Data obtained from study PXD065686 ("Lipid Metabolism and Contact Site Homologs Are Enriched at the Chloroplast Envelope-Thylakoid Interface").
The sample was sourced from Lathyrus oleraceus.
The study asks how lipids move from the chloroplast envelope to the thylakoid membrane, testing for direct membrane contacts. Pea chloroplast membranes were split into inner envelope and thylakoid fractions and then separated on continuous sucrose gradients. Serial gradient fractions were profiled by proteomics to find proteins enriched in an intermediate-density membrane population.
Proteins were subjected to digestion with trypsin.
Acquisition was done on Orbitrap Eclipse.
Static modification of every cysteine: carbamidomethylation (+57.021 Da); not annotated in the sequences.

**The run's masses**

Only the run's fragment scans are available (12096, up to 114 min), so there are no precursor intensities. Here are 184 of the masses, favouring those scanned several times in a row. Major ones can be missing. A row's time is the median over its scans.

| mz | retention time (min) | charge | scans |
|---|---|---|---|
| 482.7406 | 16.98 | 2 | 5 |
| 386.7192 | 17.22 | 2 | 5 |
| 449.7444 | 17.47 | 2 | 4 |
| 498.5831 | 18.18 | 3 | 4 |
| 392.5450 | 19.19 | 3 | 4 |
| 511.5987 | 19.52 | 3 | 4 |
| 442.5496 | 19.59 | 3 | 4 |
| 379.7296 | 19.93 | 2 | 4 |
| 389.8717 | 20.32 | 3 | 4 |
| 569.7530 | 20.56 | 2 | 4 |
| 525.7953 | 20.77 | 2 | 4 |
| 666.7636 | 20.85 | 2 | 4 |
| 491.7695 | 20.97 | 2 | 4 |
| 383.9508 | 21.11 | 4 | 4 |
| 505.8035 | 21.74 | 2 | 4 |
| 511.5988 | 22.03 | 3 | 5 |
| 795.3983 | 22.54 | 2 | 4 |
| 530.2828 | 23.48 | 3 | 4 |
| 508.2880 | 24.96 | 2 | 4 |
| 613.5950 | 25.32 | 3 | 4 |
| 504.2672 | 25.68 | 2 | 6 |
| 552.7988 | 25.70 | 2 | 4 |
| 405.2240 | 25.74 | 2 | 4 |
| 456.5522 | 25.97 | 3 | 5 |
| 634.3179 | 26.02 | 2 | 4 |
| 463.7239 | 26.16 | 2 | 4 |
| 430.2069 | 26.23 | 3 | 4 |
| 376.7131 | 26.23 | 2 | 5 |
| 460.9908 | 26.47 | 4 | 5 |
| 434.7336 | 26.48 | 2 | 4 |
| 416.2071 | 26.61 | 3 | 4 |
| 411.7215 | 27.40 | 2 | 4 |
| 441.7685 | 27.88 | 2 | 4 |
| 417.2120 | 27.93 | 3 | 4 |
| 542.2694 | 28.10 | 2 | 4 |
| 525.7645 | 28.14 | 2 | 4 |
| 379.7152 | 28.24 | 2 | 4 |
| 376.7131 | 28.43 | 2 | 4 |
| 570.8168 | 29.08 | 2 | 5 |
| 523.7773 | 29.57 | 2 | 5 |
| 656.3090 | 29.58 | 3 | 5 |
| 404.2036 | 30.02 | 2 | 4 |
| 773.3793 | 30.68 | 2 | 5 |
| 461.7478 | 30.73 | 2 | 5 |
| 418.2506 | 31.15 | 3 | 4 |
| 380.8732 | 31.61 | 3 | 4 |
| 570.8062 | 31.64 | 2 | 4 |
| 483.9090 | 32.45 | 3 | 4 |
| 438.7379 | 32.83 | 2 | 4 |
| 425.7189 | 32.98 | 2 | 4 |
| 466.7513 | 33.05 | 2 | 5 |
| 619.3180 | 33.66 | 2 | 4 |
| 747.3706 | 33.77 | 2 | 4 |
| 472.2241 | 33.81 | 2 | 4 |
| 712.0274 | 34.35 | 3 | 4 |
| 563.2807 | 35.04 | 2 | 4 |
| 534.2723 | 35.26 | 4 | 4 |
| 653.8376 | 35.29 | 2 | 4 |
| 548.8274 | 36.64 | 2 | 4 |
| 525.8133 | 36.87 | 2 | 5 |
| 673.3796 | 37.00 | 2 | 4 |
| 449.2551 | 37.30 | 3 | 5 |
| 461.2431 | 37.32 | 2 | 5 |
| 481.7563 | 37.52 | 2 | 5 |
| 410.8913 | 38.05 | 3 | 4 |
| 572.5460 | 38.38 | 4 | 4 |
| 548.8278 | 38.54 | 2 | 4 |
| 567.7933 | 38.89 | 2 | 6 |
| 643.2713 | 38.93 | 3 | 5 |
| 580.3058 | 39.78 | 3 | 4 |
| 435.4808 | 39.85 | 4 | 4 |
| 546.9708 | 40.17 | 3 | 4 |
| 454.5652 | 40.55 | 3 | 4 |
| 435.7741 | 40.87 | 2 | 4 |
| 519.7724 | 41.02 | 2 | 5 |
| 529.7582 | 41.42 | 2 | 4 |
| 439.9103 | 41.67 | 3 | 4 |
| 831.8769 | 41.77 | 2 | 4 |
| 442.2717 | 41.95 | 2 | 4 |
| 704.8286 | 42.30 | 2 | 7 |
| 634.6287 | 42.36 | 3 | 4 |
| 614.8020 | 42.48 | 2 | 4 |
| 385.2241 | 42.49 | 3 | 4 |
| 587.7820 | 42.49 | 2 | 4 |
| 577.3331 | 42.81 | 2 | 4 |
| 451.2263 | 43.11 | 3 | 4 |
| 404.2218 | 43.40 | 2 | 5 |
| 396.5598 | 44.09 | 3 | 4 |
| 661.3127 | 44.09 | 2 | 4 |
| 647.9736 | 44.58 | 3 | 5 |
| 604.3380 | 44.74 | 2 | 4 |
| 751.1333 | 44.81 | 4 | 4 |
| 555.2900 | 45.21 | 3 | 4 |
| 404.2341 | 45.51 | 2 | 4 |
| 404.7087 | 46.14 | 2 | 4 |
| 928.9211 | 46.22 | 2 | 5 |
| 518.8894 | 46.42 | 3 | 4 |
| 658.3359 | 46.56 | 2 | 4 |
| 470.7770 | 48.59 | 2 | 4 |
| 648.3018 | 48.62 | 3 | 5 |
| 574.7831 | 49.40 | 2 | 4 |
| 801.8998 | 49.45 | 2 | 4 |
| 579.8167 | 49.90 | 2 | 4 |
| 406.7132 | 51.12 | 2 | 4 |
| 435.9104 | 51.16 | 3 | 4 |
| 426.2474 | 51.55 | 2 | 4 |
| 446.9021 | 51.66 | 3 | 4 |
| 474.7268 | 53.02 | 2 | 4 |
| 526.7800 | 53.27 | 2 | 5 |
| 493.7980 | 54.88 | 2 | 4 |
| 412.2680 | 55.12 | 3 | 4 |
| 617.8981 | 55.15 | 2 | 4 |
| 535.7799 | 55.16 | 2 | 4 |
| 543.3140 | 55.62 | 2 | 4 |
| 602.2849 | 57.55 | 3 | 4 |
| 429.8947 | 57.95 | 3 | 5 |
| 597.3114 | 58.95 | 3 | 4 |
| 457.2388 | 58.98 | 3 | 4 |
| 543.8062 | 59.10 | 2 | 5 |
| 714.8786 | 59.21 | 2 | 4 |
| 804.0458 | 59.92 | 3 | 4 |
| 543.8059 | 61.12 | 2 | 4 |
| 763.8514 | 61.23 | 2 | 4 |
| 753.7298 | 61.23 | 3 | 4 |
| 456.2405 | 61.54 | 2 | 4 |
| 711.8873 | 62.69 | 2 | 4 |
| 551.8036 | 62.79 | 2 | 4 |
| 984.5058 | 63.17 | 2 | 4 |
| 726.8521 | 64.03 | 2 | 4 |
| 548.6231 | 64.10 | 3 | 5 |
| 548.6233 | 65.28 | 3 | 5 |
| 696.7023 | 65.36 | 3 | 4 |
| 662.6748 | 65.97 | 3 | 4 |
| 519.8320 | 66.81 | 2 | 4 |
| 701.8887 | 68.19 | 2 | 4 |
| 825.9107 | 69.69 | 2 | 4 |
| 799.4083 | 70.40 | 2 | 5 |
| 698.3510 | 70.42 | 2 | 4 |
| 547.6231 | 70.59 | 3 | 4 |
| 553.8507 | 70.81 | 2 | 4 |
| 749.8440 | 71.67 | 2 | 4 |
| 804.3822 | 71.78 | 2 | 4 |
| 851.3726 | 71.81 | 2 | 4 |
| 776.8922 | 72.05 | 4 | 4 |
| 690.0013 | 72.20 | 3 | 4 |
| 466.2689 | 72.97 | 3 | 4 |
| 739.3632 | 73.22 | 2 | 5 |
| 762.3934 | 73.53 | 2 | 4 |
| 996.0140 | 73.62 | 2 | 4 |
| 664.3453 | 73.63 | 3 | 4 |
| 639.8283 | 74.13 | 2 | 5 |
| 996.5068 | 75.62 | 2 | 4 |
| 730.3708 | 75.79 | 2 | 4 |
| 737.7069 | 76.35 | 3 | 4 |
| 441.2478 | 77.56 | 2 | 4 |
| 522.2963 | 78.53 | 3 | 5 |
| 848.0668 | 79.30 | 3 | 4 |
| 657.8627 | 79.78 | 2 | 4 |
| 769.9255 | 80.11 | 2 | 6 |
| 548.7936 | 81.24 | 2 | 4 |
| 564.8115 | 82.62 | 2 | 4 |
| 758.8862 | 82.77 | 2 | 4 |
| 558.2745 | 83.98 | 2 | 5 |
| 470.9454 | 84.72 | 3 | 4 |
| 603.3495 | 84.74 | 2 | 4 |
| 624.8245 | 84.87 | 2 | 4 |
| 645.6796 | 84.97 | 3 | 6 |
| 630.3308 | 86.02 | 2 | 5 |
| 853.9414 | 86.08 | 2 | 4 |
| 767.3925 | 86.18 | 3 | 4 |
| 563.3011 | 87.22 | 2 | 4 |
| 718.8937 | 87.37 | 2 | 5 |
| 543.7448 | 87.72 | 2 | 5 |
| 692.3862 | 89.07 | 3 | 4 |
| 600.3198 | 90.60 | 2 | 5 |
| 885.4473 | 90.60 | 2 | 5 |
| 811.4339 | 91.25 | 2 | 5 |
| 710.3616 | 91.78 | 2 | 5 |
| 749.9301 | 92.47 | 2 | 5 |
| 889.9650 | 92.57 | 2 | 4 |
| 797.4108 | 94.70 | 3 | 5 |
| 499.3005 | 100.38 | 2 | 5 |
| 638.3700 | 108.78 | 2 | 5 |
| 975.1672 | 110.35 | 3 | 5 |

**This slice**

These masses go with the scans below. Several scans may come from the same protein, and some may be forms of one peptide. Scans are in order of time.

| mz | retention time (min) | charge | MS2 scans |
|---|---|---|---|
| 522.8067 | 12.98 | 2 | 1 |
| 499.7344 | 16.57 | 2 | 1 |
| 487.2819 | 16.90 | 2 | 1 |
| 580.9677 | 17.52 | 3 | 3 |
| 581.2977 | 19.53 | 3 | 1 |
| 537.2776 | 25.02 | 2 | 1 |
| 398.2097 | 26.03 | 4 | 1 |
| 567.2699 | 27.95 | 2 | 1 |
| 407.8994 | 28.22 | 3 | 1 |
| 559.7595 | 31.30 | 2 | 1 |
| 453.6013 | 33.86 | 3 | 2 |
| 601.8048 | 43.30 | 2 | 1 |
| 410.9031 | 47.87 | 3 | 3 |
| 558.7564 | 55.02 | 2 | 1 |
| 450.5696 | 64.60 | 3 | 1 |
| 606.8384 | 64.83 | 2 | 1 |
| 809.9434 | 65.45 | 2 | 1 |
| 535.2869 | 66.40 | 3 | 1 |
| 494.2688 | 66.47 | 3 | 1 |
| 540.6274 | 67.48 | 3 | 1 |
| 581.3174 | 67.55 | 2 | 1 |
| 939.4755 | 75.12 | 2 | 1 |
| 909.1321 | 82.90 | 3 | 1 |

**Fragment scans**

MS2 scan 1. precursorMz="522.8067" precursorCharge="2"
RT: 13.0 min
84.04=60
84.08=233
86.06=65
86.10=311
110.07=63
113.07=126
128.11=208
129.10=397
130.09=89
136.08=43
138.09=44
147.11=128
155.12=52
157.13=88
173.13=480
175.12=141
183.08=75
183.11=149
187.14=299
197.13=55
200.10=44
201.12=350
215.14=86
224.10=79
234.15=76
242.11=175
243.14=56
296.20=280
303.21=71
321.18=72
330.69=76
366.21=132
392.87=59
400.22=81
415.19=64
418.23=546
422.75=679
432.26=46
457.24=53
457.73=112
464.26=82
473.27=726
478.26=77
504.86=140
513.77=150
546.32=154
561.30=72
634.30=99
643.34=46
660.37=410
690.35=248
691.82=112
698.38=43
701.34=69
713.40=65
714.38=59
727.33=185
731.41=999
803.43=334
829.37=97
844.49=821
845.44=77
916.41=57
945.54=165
Matches: {"VTLANKPSSK": "99%"}
From: non-specific serine/threonine protein kinase (KIW84_022900, A0A9D5B780)
Annotation: 84.08 = imm(K-NH3), 86.10 = imm(L/I), 129.10 = y1-H2O, 130.09 = y1-NH3, 147.11 = y1, 173.13 = a2, 183.11 = b2-H2O, 187.14 = int(TL-CO), 197.13 = int(TL-H2O), 201.12 = b2, 215.14 = int(TL), 234.15 = y2, 243.14 = int(NK), 296.20 = b3-H2O, 321.18 = y3, 330.69 = y6++, 366.21 = y7++, 400.22 = y4-H2O, 418.23 = y4, 422.75 = y8++, 464.26 = y9-H2O++, 473.27 = y9++, 546.32 = y5, 643.34 = y6-NH3, 660.37 = y6, 713.40 = y7-H2O, 714.38 = y7-NH3, 731.41 = y7, 844.49 = y8, 945.54 = y9

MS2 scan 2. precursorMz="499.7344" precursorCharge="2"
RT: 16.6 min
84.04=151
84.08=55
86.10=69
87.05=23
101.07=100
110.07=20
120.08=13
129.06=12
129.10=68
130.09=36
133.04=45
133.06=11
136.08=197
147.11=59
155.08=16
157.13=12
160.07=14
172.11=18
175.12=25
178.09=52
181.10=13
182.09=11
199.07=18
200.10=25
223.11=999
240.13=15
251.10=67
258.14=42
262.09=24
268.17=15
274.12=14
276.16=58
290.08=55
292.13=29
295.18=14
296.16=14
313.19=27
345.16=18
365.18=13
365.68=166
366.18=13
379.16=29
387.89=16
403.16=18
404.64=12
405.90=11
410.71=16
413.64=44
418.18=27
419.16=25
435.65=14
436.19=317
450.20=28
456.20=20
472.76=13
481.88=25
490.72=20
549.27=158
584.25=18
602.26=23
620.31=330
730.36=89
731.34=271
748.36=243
Matches: {"SYQAICEK": "99%"}
From: Uroporphyrinogen decarboxylase (KIW84_053866, A0A9D4WWA2)
Annotation: 84.04 = imm(E-H2O), 84.08 = imm(K-NH3), 86.10 = imm(L/I), 101.07 = imm(Q), 129.10 = y1-H2O, 130.09 = y1-NH3, 133.04 = imm(C(cam)), 136.08 = imm(Y), 147.11 = y1, 172.11 = int(QA-CO), 200.10 = int(QA), 223.11 = a2, 251.10 = b2, 258.14 = y2-H2O, 262.09 = int(CE-CO), 274.12 = int(IC), 276.16 = y2, 290.08 = int(CE), 292.13 = int(YQ), 313.19 = int(QAI), 345.16 = int(AIC), 365.68 = y6-H2O++, 366.18 = y6-NH3++, 379.16 = b3, 403.16 = int(ICE), 418.18 = y3-H2O, 419.16 = y3-NH3, 436.19 = y3, 450.20 = b4, 549.27 = y4, 620.31 = y5, 730.36 = y6-H2O, 731.34 = y6-NH3, 748.36 = y6

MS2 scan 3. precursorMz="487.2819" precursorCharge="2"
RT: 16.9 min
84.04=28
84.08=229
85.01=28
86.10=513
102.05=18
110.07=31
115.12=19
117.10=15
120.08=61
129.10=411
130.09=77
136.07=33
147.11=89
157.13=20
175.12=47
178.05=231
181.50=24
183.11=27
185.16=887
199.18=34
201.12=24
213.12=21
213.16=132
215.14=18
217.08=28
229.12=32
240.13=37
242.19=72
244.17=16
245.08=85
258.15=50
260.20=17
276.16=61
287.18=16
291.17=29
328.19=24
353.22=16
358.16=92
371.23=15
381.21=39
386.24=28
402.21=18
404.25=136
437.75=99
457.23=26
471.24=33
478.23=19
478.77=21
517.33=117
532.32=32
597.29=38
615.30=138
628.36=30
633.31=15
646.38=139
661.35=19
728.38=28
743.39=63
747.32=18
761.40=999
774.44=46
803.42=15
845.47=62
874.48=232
Matches: {"VIDELKEK": "99%"}
From: Uncharacterized protein (KIW84_064008, A0A9D4WBJ9)
Annotation: 84.04 = imm(E-H2O), 84.08 = imm(K-NH3), 86.10 = imm(L/I), 102.05 = imm(E), 129.10 = y1-H2O, 130.09 = y1-NH3, 147.11 = y1, 185.16 = a2, 201.12 = int(ID-CO), 213.16 = b2, 217.08 = int(DE-CO), 229.12 = int(ID), 242.19 = int(LK), 245.08 = int(DE), 258.15 = y2-H2O, 276.16 = y2, 328.19 = b3, 353.22 = int(ELK-H2O), 358.16 = int(IDE), 371.23 = int(ELK), 381.21 = y6++, 386.24 = y3-H2O, 404.25 = y3, 437.75 = y7++, 457.23 = b4, 471.24 = int(IDEL), 478.77 = prec-NH3++, 517.33 = y4, 628.36 = y5-H2O, 646.38 = y5, 743.39 = y6-H2O, 761.40 = y6, 874.48 = y7

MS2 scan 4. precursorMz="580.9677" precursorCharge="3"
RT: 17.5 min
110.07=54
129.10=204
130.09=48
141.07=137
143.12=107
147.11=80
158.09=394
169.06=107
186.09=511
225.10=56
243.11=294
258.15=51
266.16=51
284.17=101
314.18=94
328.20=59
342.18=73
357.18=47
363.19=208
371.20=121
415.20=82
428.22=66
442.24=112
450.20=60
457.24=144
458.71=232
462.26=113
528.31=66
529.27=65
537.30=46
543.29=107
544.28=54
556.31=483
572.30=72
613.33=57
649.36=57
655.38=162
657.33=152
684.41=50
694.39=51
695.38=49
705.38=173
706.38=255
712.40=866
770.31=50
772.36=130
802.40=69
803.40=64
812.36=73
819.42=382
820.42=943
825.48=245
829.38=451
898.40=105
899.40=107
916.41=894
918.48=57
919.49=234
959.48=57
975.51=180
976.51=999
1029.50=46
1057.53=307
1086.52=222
Matches: {"KAGAEVVGISGDNTASHK": "99%"}
From: Peroxiredoxin Q, chloroplastic (KIW84_040684, A0A9D5AKE0)
Annotation: 110.07 = imm(H), 129.10 = y1-H2O, 130.09 = y1-NH3, 147.11 = y1, 225.10 = int(SH), 258.15 = int(GIS), 266.16 = y2-H2O, 284.17 = y2, 328.20 = b4, 357.18 = int(GAEV), 371.20 = y3, 415.20 = y8++, 442.24 = y4, 450.20 = y9-NH3++, 457.24 = b5, 458.71 = y9++, 528.31 = a6, 543.29 = y5, 556.31 = b6, 655.38 = b7, 657.33 = y6, 684.41 = a8, 694.39 = b8-H2O, 695.38 = b8-NH3, 712.40 = b8, 772.36 = y7, 825.48 = b9, 829.38 = y8, 898.40 = y9-H2O, 899.40 = y9-H2O isotope, 916.41 = y9, 1029.50 = y10, 1086.52 = y11
Likely interfering peptide: NAGVNGSVVSEK (2+, m/z 580.80): 186.09 = b2, 243.11 = b3, 342.18 = b4, 363.19 = y3, 462.26 = y4, 705.38 = y7, 819.42 = y8, 975.51 = y10

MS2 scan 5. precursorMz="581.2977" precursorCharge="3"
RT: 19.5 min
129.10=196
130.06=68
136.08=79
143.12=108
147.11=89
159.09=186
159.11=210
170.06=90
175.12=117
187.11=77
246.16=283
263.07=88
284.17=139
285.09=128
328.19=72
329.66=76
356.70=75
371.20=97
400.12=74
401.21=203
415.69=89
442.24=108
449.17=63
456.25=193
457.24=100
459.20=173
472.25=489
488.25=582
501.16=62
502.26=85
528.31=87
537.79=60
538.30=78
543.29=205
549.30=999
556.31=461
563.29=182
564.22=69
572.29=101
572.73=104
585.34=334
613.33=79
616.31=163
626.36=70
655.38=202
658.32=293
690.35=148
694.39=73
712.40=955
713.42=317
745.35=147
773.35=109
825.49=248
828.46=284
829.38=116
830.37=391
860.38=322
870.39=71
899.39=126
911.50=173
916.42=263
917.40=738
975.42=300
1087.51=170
Compared with scan 4, this peptide measures about 0.99 Da heavier. Recurring here: scan 4's b7, b8, b9, y1, y2, y3, y4 and y5. Moved by the same mass, divided by the ion's charge: scan 4's y6 to 658.32, y7 to 773.35, y8 to 830.37, y8++ to 415.69, y9 to 917.40.
Matches: {"KAGAEVVGISGDN[Deamidated]TASHK": "99%"}
From: Peroxiredoxin Q, chloroplastic (KIW84_040684, A0A9D5AKE0)
Annotation: 129.10 = y1-H2O, 147.11 = y1, 284.17 = y2, 328.19 = b4, 329.66 = y6++, 356.70 = b8++, 371.20 = y3, 415.69 = y8++, 442.24 = y4, 457.24 = b5, 459.20 = y9++, 528.31 = a6, 538.30 = b6-H2O, 543.29 = y5, 556.31 = b6, 655.38 = b7, 658.32 = y6, 694.39 = b8-H2O, 712.40 = b8, 773.35 = y7, 825.49 = b9, 830.37 = y8, 899.39 = y9-H2O, 917.40 = y9, 1087.51 = y11

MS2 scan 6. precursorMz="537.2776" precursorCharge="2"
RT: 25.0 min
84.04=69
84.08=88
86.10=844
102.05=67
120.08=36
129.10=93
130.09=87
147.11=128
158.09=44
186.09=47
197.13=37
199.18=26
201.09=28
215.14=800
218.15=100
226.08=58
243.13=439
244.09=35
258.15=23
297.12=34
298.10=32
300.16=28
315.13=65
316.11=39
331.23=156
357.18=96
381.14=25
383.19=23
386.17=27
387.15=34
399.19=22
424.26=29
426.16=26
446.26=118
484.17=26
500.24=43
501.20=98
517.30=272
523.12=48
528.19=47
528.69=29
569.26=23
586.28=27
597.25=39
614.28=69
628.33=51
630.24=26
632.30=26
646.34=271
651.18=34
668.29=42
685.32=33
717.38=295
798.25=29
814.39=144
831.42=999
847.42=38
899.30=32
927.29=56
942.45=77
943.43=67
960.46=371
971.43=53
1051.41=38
Matches: {"IENAEADLAK": "99%"}
From: Uncharacterized protein (KIW84_064008, A0A9D4WBJ9)
Annotation: 84.04 = imm(E-H2O), 84.08 = imm(K-NH3), 86.10 = imm(L/I), 102.05 = imm(E), 129.10 = y1-H2O, 130.09 = y1-NH3, 147.11 = y1, 158.09 = int(NA-CO), 186.09 = int(NA), 201.09 = int(AE), 215.14 = a2, 218.15 = y2, 226.08 = int(EN-H2O), 243.13 = b2, 244.09 = int(EN), 297.12 = int(ENA-H2O), 298.10 = int(EAD-H2O), 300.16 = int(ADL), 315.13 = int(ENA), 316.11 = int(EAD), 331.23 = y3, 357.18 = b3, 386.17 = int(NAEA), 387.15 = int(AEAD), 446.26 = y4, 517.30 = y5, 628.33 = y6-H2O, 646.34 = y6, 717.38 = y7, 814.39 = y8-NH3, 831.42 = y8, 942.45 = y9-H2O, 943.43 = y9-NH3, 960.46 = y9

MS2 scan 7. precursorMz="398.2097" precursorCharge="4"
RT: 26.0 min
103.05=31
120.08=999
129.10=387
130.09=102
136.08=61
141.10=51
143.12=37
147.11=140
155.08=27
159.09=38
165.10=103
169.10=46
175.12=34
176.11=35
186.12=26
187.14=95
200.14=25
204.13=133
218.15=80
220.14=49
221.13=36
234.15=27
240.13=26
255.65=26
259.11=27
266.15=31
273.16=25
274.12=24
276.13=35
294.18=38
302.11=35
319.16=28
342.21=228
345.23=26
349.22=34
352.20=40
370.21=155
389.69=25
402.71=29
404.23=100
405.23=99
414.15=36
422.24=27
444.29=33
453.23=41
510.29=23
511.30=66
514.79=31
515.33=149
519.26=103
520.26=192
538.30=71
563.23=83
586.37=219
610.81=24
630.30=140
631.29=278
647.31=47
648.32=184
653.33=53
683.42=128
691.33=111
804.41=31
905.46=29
Matches: {"GSKPPAFTLKDQ[Deamidated]DGK": "95%"}
From: Peroxiredoxin Q, chloroplastic (KIW84_040684, A0A9D5AKE0)
Annotation: 120.08 = imm(F), 129.10 = y1-H2O, 130.09 = y1-NH3, 147.11 = y1, 186.12 = y2-H2O, 204.13 = y2, 266.15 = int(PPA), 273.16 = b3, 319.16 = y3, 342.21 = a4, 352.20 = b4-H2O, 370.21 = b4, 402.71 = y7++, 453.23 = y8++, 538.30 = b6, 563.23 = y5, 610.81 = y11++, 691.33 = y6, 804.41 = y7, 905.46 = y8

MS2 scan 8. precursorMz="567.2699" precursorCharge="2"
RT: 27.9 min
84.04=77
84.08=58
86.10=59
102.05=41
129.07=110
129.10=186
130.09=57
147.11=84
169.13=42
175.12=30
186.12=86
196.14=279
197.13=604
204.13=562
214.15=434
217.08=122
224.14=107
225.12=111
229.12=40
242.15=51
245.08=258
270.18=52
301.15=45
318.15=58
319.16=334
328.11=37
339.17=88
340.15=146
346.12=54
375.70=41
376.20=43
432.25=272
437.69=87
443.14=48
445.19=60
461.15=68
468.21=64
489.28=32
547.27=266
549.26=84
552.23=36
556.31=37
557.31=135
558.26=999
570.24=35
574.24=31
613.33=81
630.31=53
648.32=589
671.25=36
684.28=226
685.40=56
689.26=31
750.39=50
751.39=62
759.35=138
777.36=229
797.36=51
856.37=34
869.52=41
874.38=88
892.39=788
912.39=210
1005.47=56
Matches: {"QIDETDLDGK": "99%"}
From: superoxide dismutase (KIW84_061360, A0A9D5A6Q2)
Annotation: 84.04 = imm(E-H2O), 84.08 = imm(K-NH3), 86.10 = imm(L/I), 102.05 = imm(E), 129.10 = y1-H2O, 130.09 = y1-NH3, 147.11 = y1, 186.12 = y2-H2O, 204.13 = y2, 214.15 = a2, 217.08 = int(TD), 224.14 = b2-H2O, 225.12 = b2-NH3, 229.12 = int(ID), 242.15 = b2, 245.08 = int(DE), 301.15 = y3-H2O, 319.16 = y3, 328.11 = int(DET-H2O), 339.17 = b3-H2O, 340.15 = b3-NH3, 346.12 = int(DET), 432.25 = y4, 437.69 = y8-H2O++, 445.19 = int(TDLD), 461.15 = int(DETD), 468.21 = b4-H2O, 547.27 = y5, 558.26 = prec-H2O++, 570.24 = b5-NH3, 630.31 = y6-H2O, 648.32 = y6, 684.28 = b6-H2O, 759.35 = y7-H2O, 777.36 = y7, 797.36 = b7-H2O, 874.38 = y8-H2O, 892.39 = y8, 912.39 = b8-H2O, 1005.47 = y9

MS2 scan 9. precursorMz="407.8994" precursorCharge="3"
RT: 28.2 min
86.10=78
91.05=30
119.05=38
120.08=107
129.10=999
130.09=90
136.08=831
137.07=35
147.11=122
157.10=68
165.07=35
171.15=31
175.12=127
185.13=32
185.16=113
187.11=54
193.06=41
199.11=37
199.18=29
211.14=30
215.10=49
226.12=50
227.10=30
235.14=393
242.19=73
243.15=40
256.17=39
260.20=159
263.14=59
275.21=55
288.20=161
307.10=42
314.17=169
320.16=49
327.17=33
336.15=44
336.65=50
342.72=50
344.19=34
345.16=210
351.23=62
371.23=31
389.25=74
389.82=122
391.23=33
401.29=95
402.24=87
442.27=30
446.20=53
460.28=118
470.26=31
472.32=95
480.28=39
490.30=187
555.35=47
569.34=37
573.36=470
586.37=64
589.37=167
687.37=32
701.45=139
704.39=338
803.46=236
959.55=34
Matches: {"YVGVVDVTNKK": "99%"}
From: Bifunctional aspartokinase/homoserine dehydrogenase 1 (KIW84_071920, A0A9D4ZWH6)
Annotation: 129.10 = y1-H2O, 130.09 = y1-NH3, 136.08 = imm(Y), 147.11 = y1, 235.14 = a2, 256.17 = int(VGV), 263.14 = b2, 275.21 = y2, 314.17 = int(VVD), 320.16 = b3, 344.19 = int(TNK), 389.25 = y3, 402.24 = y7++, 480.28 = y9++, 490.30 = y4, 589.37 = y5, 687.37 = y6-NH3, 704.39 = y6, 803.46 = y7, 959.55 = y9

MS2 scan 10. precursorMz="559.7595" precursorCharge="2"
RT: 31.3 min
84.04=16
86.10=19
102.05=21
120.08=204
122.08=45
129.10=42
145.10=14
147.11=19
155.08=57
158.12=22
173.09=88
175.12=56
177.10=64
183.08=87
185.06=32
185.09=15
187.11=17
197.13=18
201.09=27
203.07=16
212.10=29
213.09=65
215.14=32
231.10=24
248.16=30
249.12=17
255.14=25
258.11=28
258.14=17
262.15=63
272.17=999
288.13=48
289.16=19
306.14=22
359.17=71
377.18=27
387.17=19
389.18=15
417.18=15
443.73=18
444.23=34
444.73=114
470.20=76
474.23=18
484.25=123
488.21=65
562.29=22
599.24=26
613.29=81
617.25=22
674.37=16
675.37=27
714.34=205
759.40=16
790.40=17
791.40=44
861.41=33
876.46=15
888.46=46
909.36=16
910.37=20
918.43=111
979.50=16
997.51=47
Matches: {"EAGFTEPDPR": "99%"}
From: Bifunctional aspartokinase/homoserine dehydrogenase 1 (KIW84_071920, A0A9D4ZWH6)
Annotation: 84.04 = imm(E-H2O), 102.05 = a1, 120.08 = imm(F), 173.09 = a2, 175.12 = y1, 183.08 = b2-H2O, 185.09 = int(PD-CO), 201.09 = b2, 213.09 = int(PD), 231.10 = int(TE), 249.12 = int(FT), 255.14 = y2-NH3, 258.11 = b3, 272.17 = y2, 288.13 = int(GFT-H2O), 306.14 = int(GFT), 377.18 = int(AGFT), 387.17 = b4-H2O, 484.25 = y4, 488.21 = b5-H2O, 613.29 = y5, 617.25 = b6-H2O, 714.34 = y6, 861.41 = y7, 918.43 = y8

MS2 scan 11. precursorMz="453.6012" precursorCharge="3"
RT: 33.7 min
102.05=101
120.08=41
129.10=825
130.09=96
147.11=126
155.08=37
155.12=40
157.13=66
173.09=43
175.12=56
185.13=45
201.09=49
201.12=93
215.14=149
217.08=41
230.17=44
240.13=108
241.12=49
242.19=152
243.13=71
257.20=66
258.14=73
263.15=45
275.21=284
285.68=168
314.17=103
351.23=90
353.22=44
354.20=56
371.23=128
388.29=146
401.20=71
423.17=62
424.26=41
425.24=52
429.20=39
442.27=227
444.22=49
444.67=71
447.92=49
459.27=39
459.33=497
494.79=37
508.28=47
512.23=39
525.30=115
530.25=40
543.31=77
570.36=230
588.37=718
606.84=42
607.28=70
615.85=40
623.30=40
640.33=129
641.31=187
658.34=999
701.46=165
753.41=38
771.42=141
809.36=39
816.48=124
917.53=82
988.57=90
Matches: {"KELATDIEALKK": "99%"}
From: Cyanobacterial aminoacyl-tRNA synthetase CAAD domain-containing protein (KIW84_030197, A0A9D4XMP0)
Annotation: 102.05 = imm(E), 129.10 = y1-H2O, 130.09 = y1-NH3, 147.11 = y1, 155.08 = int(AT-H2O), 157.13 = int(LA-CO), 173.09 = int(AT), 185.13 = int(LA), 201.09 = int(EA), 215.14 = int(EL-CO), 217.08 = int(TD), 230.17 = y4++, 240.13 = b2-H2O, 241.12 = b2-NH3, 242.19 = int(LK), 243.13 = int(EL), 257.20 = y2-H2O, 258.14 = b2, 263.15 = b5-H2O++, 275.21 = y2, 285.68 = y5-H2O++, 314.17 = int(ELA), 351.23 = y6++, 353.22 = b3-H2O, 354.20 = b3-NH3, 371.23 = b3, 388.29 = y3, 401.20 = int(LATD), 424.26 = b4-H2O, 425.24 = b4-NH3, 429.20 = int(DIEA), 442.27 = b4, 447.92 = prec-NH3+++, 459.27 = y8++, 459.33 = y4, 494.79 = y9++, 525.30 = b5-H2O, 543.31 = b5, 570.36 = y5-H2O, 588.37 = y5, 606.84 = b11++, 615.85 = y11++, 640.33 = b6-H2O, 641.31 = b6-NH3, 658.34 = b6, 701.46 = y6, 753.41 = b7-H2O, 771.42 = b7, 816.48 = y7, 917.53 = y8, 988.57 = y9

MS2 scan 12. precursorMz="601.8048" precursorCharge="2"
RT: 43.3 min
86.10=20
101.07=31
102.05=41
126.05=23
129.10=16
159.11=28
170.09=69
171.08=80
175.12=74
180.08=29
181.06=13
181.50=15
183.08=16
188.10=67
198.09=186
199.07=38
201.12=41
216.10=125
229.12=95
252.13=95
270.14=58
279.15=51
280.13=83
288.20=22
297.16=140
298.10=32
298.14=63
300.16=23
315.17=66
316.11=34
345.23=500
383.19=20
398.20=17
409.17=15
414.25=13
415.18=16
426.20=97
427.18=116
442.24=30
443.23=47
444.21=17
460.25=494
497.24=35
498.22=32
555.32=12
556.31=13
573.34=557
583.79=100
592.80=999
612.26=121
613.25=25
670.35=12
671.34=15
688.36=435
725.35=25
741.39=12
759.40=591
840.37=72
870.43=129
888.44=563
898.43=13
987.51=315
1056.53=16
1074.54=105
Matches: {"DIQSADVGEIR": "60%", "DISQADVGEIR": "40%"}
The peaks leave doubt about the order of one residue pair.
From: DUF7745 domain-containing protein (KIW84_055746, A0A9D4WYS4), if the peptide is right
Annotation for the leading candidate: 86.10 = imm(L/I), 101.07 = imm(Q), 102.05 = imm(E), 175.12 = y1, 188.10 = int(QS-CO), 198.09 = int(QS-H2O), 201.12 = a2, 216.10 = int(QS), 229.12 = b2, 288.20 = y2, 300.16 = int(GEI), 426.20 = b4-H2O, 427.18 = b4-NH3, 444.21 = b4, 497.24 = b5-H2O, 498.22 = b5-NH3, 555.32 = y5-H2O, 556.31 = y5-NH3, 573.34 = y5, 592.80 = prec-H2O++, 612.26 = b6-H2O, 613.25 = b6-NH3, 670.35 = y6-H2O, 671.34 = y6-NH3, 688.36 = y6, 741.39 = y7-H2O, 759.40 = y7

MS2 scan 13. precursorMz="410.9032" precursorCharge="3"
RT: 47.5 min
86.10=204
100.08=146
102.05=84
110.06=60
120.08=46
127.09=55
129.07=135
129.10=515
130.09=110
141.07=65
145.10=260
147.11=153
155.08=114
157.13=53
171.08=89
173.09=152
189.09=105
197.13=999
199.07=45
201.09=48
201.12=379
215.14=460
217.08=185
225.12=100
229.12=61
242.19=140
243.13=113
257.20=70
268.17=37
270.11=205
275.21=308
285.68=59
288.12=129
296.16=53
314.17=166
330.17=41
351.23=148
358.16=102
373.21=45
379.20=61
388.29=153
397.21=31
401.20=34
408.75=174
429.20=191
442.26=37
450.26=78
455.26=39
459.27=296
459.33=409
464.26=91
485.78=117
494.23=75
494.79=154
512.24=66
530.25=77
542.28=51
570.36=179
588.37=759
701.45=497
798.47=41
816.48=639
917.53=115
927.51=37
Relative to scan 11, this peptide measures about 128.09 Da lighter. The peaks in common include scan 11's y4, y5, y6, y6++, y7, y8, y8++ and y9++. Moved by the same mass: that scan's b3 to 243.13 (b2 here), b4 to 314.17 (b3 here), b6 to 530.25 (b5 here).
Matches: {"ELATDIEALKK": "99%"}
From: Cyanobacterial aminoacyl-tRNA synthetase CAAD domain-containing protein (KIW84_030197, A0A9D4XMP0)
Annotation: 86.10 = imm(L/I), 102.05 = a1, 129.10 = y1-H2O, 130.09 = y1-NH3, 145.10 = int(AT-CO), 147.11 = y1, 155.08 = int(AT-H2O), 173.09 = int(AT), 189.09 = int(TD-CO), 199.07 = int(TD-H2O), 201.09 = int(EA), 201.12 = int(DI-CO), 215.14 = a2, 217.08 = int(TD), 225.12 = b2-H2O, 229.12 = int(DI), 242.19 = int(LK), 243.13 = b2, 257.20 = y2-H2O, 270.11 = int(ATD-H2O), 275.21 = y2, 285.68 = y5-H2O++, 288.12 = int(ATD), 296.16 = b3-H2O, 314.17 = b3, 330.17 = int(TDI), 351.23 = y6++, 358.16 = int(DIE), 388.29 = y3, 397.21 = b4-H2O, 401.20 = int(LATD), 408.75 = y7++, 429.20 = int(DIEA), 442.26 = int(EALK), 450.26 = y8-H2O++, 459.27 = y8++, 459.33 = y4, 485.78 = y9-H2O++, 494.79 = y9++, 512.24 = b5-H2O, 530.25 = b5, 570.36 = y5-H2O, 588.37 = y5, 701.45 = y6, 798.47 = y7-H2O, 816.48 = y7, 917.53 = y8

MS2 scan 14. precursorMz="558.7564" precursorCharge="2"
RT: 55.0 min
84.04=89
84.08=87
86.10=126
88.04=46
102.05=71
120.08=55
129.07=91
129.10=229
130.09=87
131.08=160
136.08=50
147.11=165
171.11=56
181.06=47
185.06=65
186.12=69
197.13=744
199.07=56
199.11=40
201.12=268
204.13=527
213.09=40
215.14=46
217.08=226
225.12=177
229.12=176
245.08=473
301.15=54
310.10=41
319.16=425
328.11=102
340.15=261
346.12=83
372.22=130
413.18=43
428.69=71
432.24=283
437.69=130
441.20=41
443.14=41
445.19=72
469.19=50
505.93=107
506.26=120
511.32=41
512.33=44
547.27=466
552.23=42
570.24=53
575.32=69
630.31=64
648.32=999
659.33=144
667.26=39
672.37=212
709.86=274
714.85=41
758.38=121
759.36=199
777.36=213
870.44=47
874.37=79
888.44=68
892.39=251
Relative to scan 8, the neutral mass is about 17.03 Da lighter. Shared peaks include scan 8's y1, y2, y3, y4, y5, y6, y7 and y8. Shifted by that mass: that scan's b2 to 225.12.
Matches: {"[Gln->pyro-Glu]-QIDETDLDGK": "99%"}
From: superoxide dismutase (KIW84_061360, A0A9D5A6Q2)
Annotation: 84.04 = a1, 84.08 = imm(K-NH3), 86.10 = imm(L/I), 88.04 = imm(D), 102.05 = imm(E), 129.10 = y1-H2O, 130.09 = y1-NH3, 147.11 = y1, 186.12 = y2-H2O, 197.13 = a2, 199.07 = int(TD-H2O), 201.12 = int(ID-CO), 204.13 = y2, 217.08 = int(TD), 225.12 = b2, 229.12 = int(ID), 245.08 = int(DE), 301.15 = y3-H2O, 319.16 = y3, 328.11 = int(DET-H2O), 340.15 = b3, 346.12 = int(DET), 432.24 = y4, 437.69 = y8-H2O++, 441.20 = a4, 445.19 = int(TDLD), 469.19 = b4, 547.27 = y5, 552.23 = b5-H2O, 570.24 = b5, 630.31 = y6-H2O, 648.32 = y6, 667.26 = b6-H2O, 777.36 = y7, 874.37 = y8-H2O, 892.39 = y8

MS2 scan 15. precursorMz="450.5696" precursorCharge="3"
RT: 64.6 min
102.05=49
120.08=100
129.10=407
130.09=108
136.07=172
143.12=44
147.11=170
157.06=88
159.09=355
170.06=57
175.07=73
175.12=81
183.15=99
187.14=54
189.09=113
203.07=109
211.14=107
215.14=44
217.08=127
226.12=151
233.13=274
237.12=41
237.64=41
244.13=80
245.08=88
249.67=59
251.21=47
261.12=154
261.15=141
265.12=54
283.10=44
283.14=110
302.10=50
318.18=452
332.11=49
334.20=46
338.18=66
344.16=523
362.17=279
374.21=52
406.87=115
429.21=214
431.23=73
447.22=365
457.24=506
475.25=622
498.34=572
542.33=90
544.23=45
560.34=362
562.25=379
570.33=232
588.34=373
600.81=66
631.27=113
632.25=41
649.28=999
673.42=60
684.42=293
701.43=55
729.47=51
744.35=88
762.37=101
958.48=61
Matches: {"LPYTLLSDEGNK": "99%"}
From: Peroxiredoxin Q, chloroplastic (KIW84_040684, A0A9D5AKE0)
Annotation: 102.05 = imm(E), 129.10 = y1-H2O, 130.09 = y1-NH3, 136.07 = imm(Y), 147.11 = y1, 175.07 = int(SD-CO), 183.15 = a2, 187.14 = int(TL-CO), 203.07 = int(SD), 211.14 = b2, 215.14 = int(TL), 217.08 = int(DE-CO), 233.13 = int(PY-CO), 237.12 = int(YT-CO), 244.13 = y2-NH3, 245.08 = int(DE), 261.12 = int(PY), 261.15 = y2, 265.12 = int(YT), 302.10 = int(DEG), 318.18 = y3, 332.11 = int(SDE), 344.16 = int(PYT-H2O), 362.17 = int(PYT), 374.21 = b3, 429.21 = y4-H2O, 447.22 = y4, 457.24 = b4-H2O, 475.25 = b4, 544.23 = y5-H2O, 560.34 = a5, 562.25 = y5, 570.33 = b5-H2O, 588.34 = b5, 631.27 = y6-H2O, 632.25 = y6-NH3, 649.28 = y6, 744.35 = y7-H2O, 762.37 = y7, 958.48 = y9-H2O

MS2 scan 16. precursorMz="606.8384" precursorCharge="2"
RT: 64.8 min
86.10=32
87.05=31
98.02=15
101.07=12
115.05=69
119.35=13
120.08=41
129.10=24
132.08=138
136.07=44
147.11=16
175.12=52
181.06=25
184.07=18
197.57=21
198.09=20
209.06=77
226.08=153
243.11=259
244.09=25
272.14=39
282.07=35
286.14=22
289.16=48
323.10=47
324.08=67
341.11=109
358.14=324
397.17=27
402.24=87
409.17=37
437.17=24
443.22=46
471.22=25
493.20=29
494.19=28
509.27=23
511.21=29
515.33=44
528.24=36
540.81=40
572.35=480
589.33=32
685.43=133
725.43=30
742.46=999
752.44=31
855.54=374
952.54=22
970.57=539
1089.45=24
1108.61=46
Matches: {"NQDIGIGLINR": "99%"}
From: DNA-directed RNA polymerase subunit beta'' (rpoC2, P12227)
Annotation: 86.10 = imm(L/I), 87.05 = a1, 101.07 = imm(Q), 175.12 = y1, 226.08 = b2-NH3, 243.11 = b2, 244.09 = int(QD), 272.14 = y2-NH3, 289.16 = y2, 341.11 = b3-NH3, 358.14 = b3, 402.24 = y3, 471.22 = b4, 511.21 = b5-NH3, 515.33 = y4, 528.24 = b5, 540.81 = y10-H2O++, 572.35 = y5, 685.43 = y6, 725.43 = y7-NH3, 742.46 = y7, 855.54 = y8, 970.57 = y9

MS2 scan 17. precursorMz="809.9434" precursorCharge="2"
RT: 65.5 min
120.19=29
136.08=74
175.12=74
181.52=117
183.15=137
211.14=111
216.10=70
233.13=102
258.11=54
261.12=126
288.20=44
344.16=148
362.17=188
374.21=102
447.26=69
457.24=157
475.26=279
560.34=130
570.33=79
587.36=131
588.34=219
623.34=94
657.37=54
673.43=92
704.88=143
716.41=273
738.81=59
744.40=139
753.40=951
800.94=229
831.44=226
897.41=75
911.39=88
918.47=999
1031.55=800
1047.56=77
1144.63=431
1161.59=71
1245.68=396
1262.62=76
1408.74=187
Relative to scan 15, the neutral mass is about 269.19 Da heavier. Shared peaks include that scan's b2, b3, b4 and b5. Shifted by that mass: that scan's y3 to 587.36 (y5 here), y4 to 716.41 (y6 here), y5 to 831.44 (y7 here), y6 to 918.47 (y8 here), y7 to 1031.55 (y9 here).
Matches: {"LPYTLLSDEGNKIR": "99%"}
From: Peroxiredoxin Q, chloroplastic (KIW84_040684, A0A9D5AKE0)
Annotation: 136.08 = imm(Y), 175.12 = y1, 183.15 = a2, 211.14 = b2, 233.13 = int(PY-CO), 261.12 = int(PY), 288.20 = y2, 344.16 = int(PYT-H2O), 362.17 = int(PYT), 374.21 = b3, 447.26 = a4, 457.24 = b4-H2O, 475.26 = b4, 560.34 = a5, 570.33 = b5-H2O, 587.36 = y5, 588.34 = b5, 623.34 = y11++, 704.88 = y12++, 716.41 = y6, 744.40 = y13-H2O++, 753.40 = y13++, 800.94 = prec-H2O++, 831.44 = y7, 918.47 = y8, 1031.55 = y9, 1144.63 = y10, 1245.68 = y11, 1408.74 = y12

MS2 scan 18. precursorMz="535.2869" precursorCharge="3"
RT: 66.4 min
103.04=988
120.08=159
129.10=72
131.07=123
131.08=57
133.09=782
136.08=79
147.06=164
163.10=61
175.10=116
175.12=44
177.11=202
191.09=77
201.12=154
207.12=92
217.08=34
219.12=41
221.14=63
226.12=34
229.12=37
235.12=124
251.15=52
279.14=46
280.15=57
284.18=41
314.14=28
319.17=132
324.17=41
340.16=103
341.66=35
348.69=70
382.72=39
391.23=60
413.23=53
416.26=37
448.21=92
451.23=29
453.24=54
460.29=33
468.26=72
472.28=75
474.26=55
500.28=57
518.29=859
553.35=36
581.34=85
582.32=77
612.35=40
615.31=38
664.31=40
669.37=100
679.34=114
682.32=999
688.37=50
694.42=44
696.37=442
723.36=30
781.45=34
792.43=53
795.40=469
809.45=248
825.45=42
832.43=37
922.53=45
Matches: {"DIKPQNIIFSEGSR": "99%"}
From: non-specific serine/threonine protein kinase (KIW84_022900, A0A9D5B780)
Annotation: 120.08 = imm(F), 175.12 = y1, 201.12 = a2, 219.12 = b4-NH3++, 229.12 = b2, 319.17 = y3, 340.16 = int(PQN), 341.66 = y6++, 348.69 = b6++, 448.21 = y4, 453.24 = int(PQNI), 468.26 = int(KPQN), 582.32 = b5, 615.31 = y11-H2O++, 664.31 = y6-H2O, 679.34 = b6-NH3, 682.32 = y6, 688.37 = y12++, 696.37 = b6, 781.45 = a7, 792.43 = b7-NH3, 795.40 = y7, 809.45 = b7, 922.53 = b8

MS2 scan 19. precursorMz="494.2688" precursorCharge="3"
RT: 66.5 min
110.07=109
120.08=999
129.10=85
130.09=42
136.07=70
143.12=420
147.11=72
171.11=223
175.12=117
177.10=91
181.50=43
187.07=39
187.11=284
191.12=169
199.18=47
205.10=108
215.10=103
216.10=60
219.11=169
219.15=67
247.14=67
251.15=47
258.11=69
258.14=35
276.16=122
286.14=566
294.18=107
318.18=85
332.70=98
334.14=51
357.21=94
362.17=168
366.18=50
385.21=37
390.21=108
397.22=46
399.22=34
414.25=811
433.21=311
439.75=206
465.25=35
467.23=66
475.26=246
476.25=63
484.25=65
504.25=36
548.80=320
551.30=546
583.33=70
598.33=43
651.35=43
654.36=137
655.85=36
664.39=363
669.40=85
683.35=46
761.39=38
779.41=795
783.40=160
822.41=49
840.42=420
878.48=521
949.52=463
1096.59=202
Matches: {"VADVFAVDIHPAAR": "99%"}
From: serine O-acetyltransferase (KIW84_045404, A0A9D5AX68)
Annotation: 110.07 = imm(H), 120.08 = imm(F), 143.12 = a2, 171.11 = b2, 175.12 = y1, 187.07 = int(AD), 187.11 = int(DV-CO), 191.12 = int(FA-CO), 215.10 = int(DV), 219.11 = int(FA), 219.15 = int(VF-CO), 247.14 = int(VF), 251.15 = int(IH), 258.14 = a3, 276.16 = y5++, 286.14 = b3, 318.18 = int(VFA), 332.70 = y6++, 357.21 = a4, 362.17 = int(DVF), 366.18 = int(DIH), 385.21 = b4, 390.21 = y7++, 397.22 = y4-NH3, 399.22 = y11+++, 414.25 = y4, 433.21 = int(ADVF), 439.75 = y8++, 465.25 = int(VDIH), 475.26 = y9++, 548.80 = y10++, 551.30 = y5, 598.33 = y11++, 655.85 = y12++, 664.39 = y6, 779.41 = y7, 878.48 = y8, 949.52 = y9, 1096.59 = y10

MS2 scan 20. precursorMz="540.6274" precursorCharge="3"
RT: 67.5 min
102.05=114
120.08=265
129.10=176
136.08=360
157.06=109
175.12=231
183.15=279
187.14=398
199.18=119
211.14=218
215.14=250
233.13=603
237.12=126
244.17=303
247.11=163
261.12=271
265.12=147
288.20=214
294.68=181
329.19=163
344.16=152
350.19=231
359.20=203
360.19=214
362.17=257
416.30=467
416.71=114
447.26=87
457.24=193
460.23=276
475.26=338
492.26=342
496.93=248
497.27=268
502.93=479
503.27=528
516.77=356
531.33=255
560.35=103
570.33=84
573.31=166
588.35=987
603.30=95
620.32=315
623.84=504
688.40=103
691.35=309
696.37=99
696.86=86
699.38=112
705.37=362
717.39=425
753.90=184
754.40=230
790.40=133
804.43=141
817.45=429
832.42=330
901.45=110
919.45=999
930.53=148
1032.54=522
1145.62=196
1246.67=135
Compared with scan 17, this peptide measures about 0.99 Da heavier. Shared peaks include that scan's b2, b4, b5, y1 and y2. Moved by the same mass: that scan's y6 to 717.39, y7 to 832.42, y8 to 919.45, y10 to 1145.62, y11 to 1246.67.
Matches: {"LPYTLLSDEGN[Deamidated]KIR": "99%"}
From: Peroxiredoxin Q, chloroplastic (KIW84_040684, A0A9D5AKE0)
Annotation: 102.05 = imm(E), 136.08 = imm(Y), 175.12 = y1, 183.15 = a2, 187.14 = int(TL-CO), 211.14 = b2, 215.14 = int(TL), 233.13 = int(PY-CO), 237.12 = int(YT-CO), 247.11 = int(YT-H2O), 261.12 = int(PY), 265.12 = int(YT), 288.20 = y2, 294.68 = y5++, 344.16 = int(PYT-H2O), 350.19 = y6-H2O++, 359.20 = y6++, 362.17 = int(PYT), 416.30 = y3, 416.71 = y7++, 447.26 = a4, 457.24 = b4-H2O, 460.23 = y8++, 475.26 = b4, 502.93 = y13+++, 503.27 = y13+++ isotope, 516.77 = y9++, 531.33 = y4, 560.35 = a5, 570.33 = b5-H2O, 573.31 = y10++, 588.35 = b5, 623.84 = y11++, 696.37 = y12-H2O++, 696.86 = y12-NH3++, 699.38 = y6-H2O, 705.37 = y12++, 717.39 = y6, 753.90 = y13++, 754.40 = y13++ isotope, 832.42 = y7, 901.45 = y8-H2O, 919.45 = y8, 1032.54 = b9, 1145.62 = y10, 1246.67 = y11

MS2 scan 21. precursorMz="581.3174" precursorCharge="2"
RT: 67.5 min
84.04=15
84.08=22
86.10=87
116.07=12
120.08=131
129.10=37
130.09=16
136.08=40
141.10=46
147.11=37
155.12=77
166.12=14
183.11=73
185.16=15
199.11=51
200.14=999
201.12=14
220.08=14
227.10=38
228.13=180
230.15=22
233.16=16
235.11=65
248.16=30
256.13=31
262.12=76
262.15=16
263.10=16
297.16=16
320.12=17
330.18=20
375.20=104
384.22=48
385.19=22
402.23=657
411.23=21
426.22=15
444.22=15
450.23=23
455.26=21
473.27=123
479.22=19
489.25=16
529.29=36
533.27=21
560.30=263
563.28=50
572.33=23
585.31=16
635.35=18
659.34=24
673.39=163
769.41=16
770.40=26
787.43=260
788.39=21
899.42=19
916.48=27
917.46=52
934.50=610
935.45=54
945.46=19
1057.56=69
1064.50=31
Matches: {"NIFNLSAPGTK": "99%"}
From: Bifunctional aspartokinase/homoserine dehydrogenase 1 (KIW84_071920, A0A9D4ZWH6)
Annotation: 84.08 = imm(K-NH3), 86.10 = imm(L/I), 120.08 = imm(F), 129.10 = y1-H2O, 130.09 = y1-NH3, 147.11 = y1, 200.14 = a2, 228.13 = b2, 230.15 = y2-H2O, 248.16 = y2, 256.13 = int(SAP), 262.12 = int(FN), 375.20 = b3, 384.22 = y4-H2O, 402.23 = y4, 455.26 = y5-H2O, 473.27 = y5, 489.25 = b4, 560.30 = y6, 585.31 = b5-NH3, 673.39 = y7, 770.40 = y8-NH3, 787.43 = y8, 916.48 = y9-H2O, 917.46 = y9-NH3, 934.50 = y9

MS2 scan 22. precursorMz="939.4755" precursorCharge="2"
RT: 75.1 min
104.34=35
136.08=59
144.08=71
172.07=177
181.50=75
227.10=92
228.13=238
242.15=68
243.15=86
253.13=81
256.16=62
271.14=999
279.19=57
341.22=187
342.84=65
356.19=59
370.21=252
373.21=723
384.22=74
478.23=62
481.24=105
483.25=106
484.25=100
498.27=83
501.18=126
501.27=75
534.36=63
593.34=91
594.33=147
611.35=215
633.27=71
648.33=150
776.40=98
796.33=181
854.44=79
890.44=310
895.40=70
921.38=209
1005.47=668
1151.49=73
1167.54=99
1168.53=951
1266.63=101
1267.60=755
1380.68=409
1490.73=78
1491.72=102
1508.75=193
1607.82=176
Matches: {"NGVVQLVYN[Deamidated]NQFQPEK": "90%", "NGVVQLVYNN[Deamidated]QFQPEK": "5%"}
Positional isomers that this scan does not fully resolve.
From: Peroxiredoxin Q, chloroplastic (KIW84_040684, A0A9D5AKE0)
Annotation for the leading candidate: 136.08 = imm(Y), 144.08 = a2, 172.07 = b2, 227.10 = int(PE), 228.13 = int(VQ), 242.15 = int(QL), 243.15 = a3, 253.13 = b3-H2O, 256.16 = int(GVV), 271.14 = b3, 341.22 = int(VQL), 370.21 = b4, 373.21 = y3, 481.24 = b5-NH3, 483.25 = y4-H2O, 484.25 = y4-NH3, 498.27 = b5, 501.27 = y4, 593.34 = b6-H2O, 594.33 = b6-NH3, 611.35 = b6, 648.33 = y5, 776.40 = y6, 890.44 = y7, 1005.47 = y8, 1151.49 = y9-NH3, 1168.53 = y9, 1267.60 = y10, 1380.68 = y11, 1490.73 = y12-H2O, 1491.72 = y12-NH3, 1508.75 = y12, 1607.82 = y13

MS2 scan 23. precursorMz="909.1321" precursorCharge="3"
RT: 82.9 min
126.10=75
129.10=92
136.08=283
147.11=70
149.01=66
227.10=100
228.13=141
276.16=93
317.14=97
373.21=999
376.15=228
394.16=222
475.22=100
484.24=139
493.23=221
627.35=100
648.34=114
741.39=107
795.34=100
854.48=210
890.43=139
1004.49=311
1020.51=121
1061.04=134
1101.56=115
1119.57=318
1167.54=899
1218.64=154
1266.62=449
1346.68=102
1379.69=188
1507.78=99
Against scan 22, this peptide measures about 847.44 Da heavier. Shared peaks include that scan's y3, y5 and y7.
Matches: {"ETYVIDKNGVVQLVYNNQFQPEK": "99%"}
From: Peroxiredoxin Q, chloroplastic (KIW84_040684, A0A9D5AKE0)
Annotation: 129.10 = y1-H2O, 136.08 = imm(Y), 147.11 = y1, 227.10 = int(PE), 228.13 = int(VQ), 276.16 = y2, 373.21 = y3, 376.15 = b3-H2O, 394.16 = b3, 475.22 = b4-H2O, 484.24 = y4-NH3, 493.23 = b4, 648.34 = y5, 890.43 = y7, 1004.49 = y8, 1020.51 = b9, 1101.56 = b10-H2O, 1119.57 = b10, 1167.54 = y9, 1218.64 = b11, 1266.62 = y10, 1346.68 = b12, 1379.69 = y11

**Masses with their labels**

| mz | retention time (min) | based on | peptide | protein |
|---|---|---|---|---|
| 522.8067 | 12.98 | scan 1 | VTLANKPSSK | non-specific serine/threonine protein kinase (A0A9D5B780) |
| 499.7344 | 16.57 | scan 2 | SYQAICEK | Uroporphyrinogen decarboxylase (A0A9D4WWA2) |
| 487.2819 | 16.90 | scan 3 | VIDELKEK | Uncharacterized protein (A0A9D4WBJ9) |
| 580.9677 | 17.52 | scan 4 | KAGAEVVGISGDNTASHK | Peroxiredoxin Q, chloroplastic (A0A9D5AKE0) |
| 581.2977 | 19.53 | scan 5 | KAGAEVVGISGDN[Deamidated]TASHK | Peroxiredoxin Q, chloroplastic (A0A9D5AKE0) |
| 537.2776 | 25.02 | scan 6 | IENAEADLAK | Uncharacterized protein (A0A9D4WBJ9) |
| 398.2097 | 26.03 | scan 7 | GSKPPAFTLKDQ[Deamidated]DGK | Peroxiredoxin Q, chloroplastic (A0A9D5AKE0) |
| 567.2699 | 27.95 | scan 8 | QIDETDLDGK | superoxide dismutase (A0A9D5A6Q2) |
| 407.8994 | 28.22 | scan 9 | YVGVVDVTNKK | Bifunctional aspartokinase/homoserine dehydrogenase 1 (A0A9D4ZWH6) |
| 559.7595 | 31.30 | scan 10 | EAGFTEPDPR | Bifunctional aspartokinase/homoserine dehydrogenase 1 (A0A9D4ZWH6) |
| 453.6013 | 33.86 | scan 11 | KELATDIEALKK | Cyanobacterial aminoacyl-tRNA synthetase CAAD domain-containing protein (A0A9D4XMP0) |
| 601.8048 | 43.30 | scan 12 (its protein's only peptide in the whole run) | DIQSADVGEIR (uncertain) | DUF7745 domain-containing protein (A0A9D4WYS4), if the peptide is right (rests on one peptide) |
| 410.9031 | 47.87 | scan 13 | ELATDIEALKK | Cyanobacterial aminoacyl-tRNA synthetase CAAD domain-containing protein (A0A9D4XMP0) |
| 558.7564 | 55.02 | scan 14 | [Gln->pyro-Glu]-QIDETDLDGK | superoxide dismutase (A0A9D5A6Q2) |
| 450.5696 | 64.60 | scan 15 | LPYTLLSDEGNK | Peroxiredoxin Q, chloroplastic (A0A9D5AKE0) |
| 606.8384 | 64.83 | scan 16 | NQDIGIGLINR | rpoC2 |
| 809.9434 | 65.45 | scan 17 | LPYTLLSDEGNKIR | Peroxiredoxin Q, chloroplastic (A0A9D5AKE0) |
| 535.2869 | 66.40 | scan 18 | DIKPQNIIFSEGSR | non-specific serine/threonine protein kinase (A0A9D5B780) |
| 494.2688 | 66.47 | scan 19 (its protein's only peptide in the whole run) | VADVFAVDIHPAAR | serine O-acetyltransferase (A0A9D5AX68) (rests on one peptide) |
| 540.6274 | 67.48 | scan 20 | LPYTLLSDEGN[Deamidated]KIR | Peroxiredoxin Q, chloroplastic (A0A9D5AKE0) |
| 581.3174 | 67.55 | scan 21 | NIFNLSAPGTK | Bifunctional aspartokinase/homoserine dehydrogenase 1 (A0A9D4ZWH6) |
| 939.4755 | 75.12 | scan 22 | NGVVQLVYN[Deamidated]NQFQPEK (site uncertain) | Peroxiredoxin Q, chloroplastic (A0A9D5AKE0) |
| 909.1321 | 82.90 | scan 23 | ETYVIDKNGVVQLVYNNQFQPEK | Peroxiredoxin Q, chloroplastic (A0A9D5AKE0) |

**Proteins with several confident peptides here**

- Scans 1 and 18: 2 peptides of non-specific serine/threonine protein kinase (KIW84_022900, A0A9D5B780). These scans cover residues 164-173 and 292-305 of its 575 residues.
- Scans 3 and 6: 2 peptides of Uncharacterized protein (KIW84_064008, A0A9D4WBJ9). These scans cover residues 176-183 and 520-529 of its 686 residues.
- Scans 4, 5, 7, 15, 17, 20, 22 and 23: 6 peptides of Peroxiredoxin Q, chloroplastic (KIW84_040684, A0A9D5AKE0). These scans cover residues 79-93, 134-151, 159-172 and 189-211 of its 223 residues.
- Scans 9, 10 and 21: 3 peptides of Bifunctional aspartokinase/homoserine dehydrogenase 1 (KIW84_071920, A0A9D4ZWH6). These scans cover residues 369-379, 756-765 and 839-849 of its 916 residues.
- Scans 11 and 13: 2 peptides of Cyanobacterial aminoacyl-tRNA synthetase CAAD domain-containing protein (KIW84_030197, A0A9D4XMP0). These scans cover residues 191-202 of its 208 residues.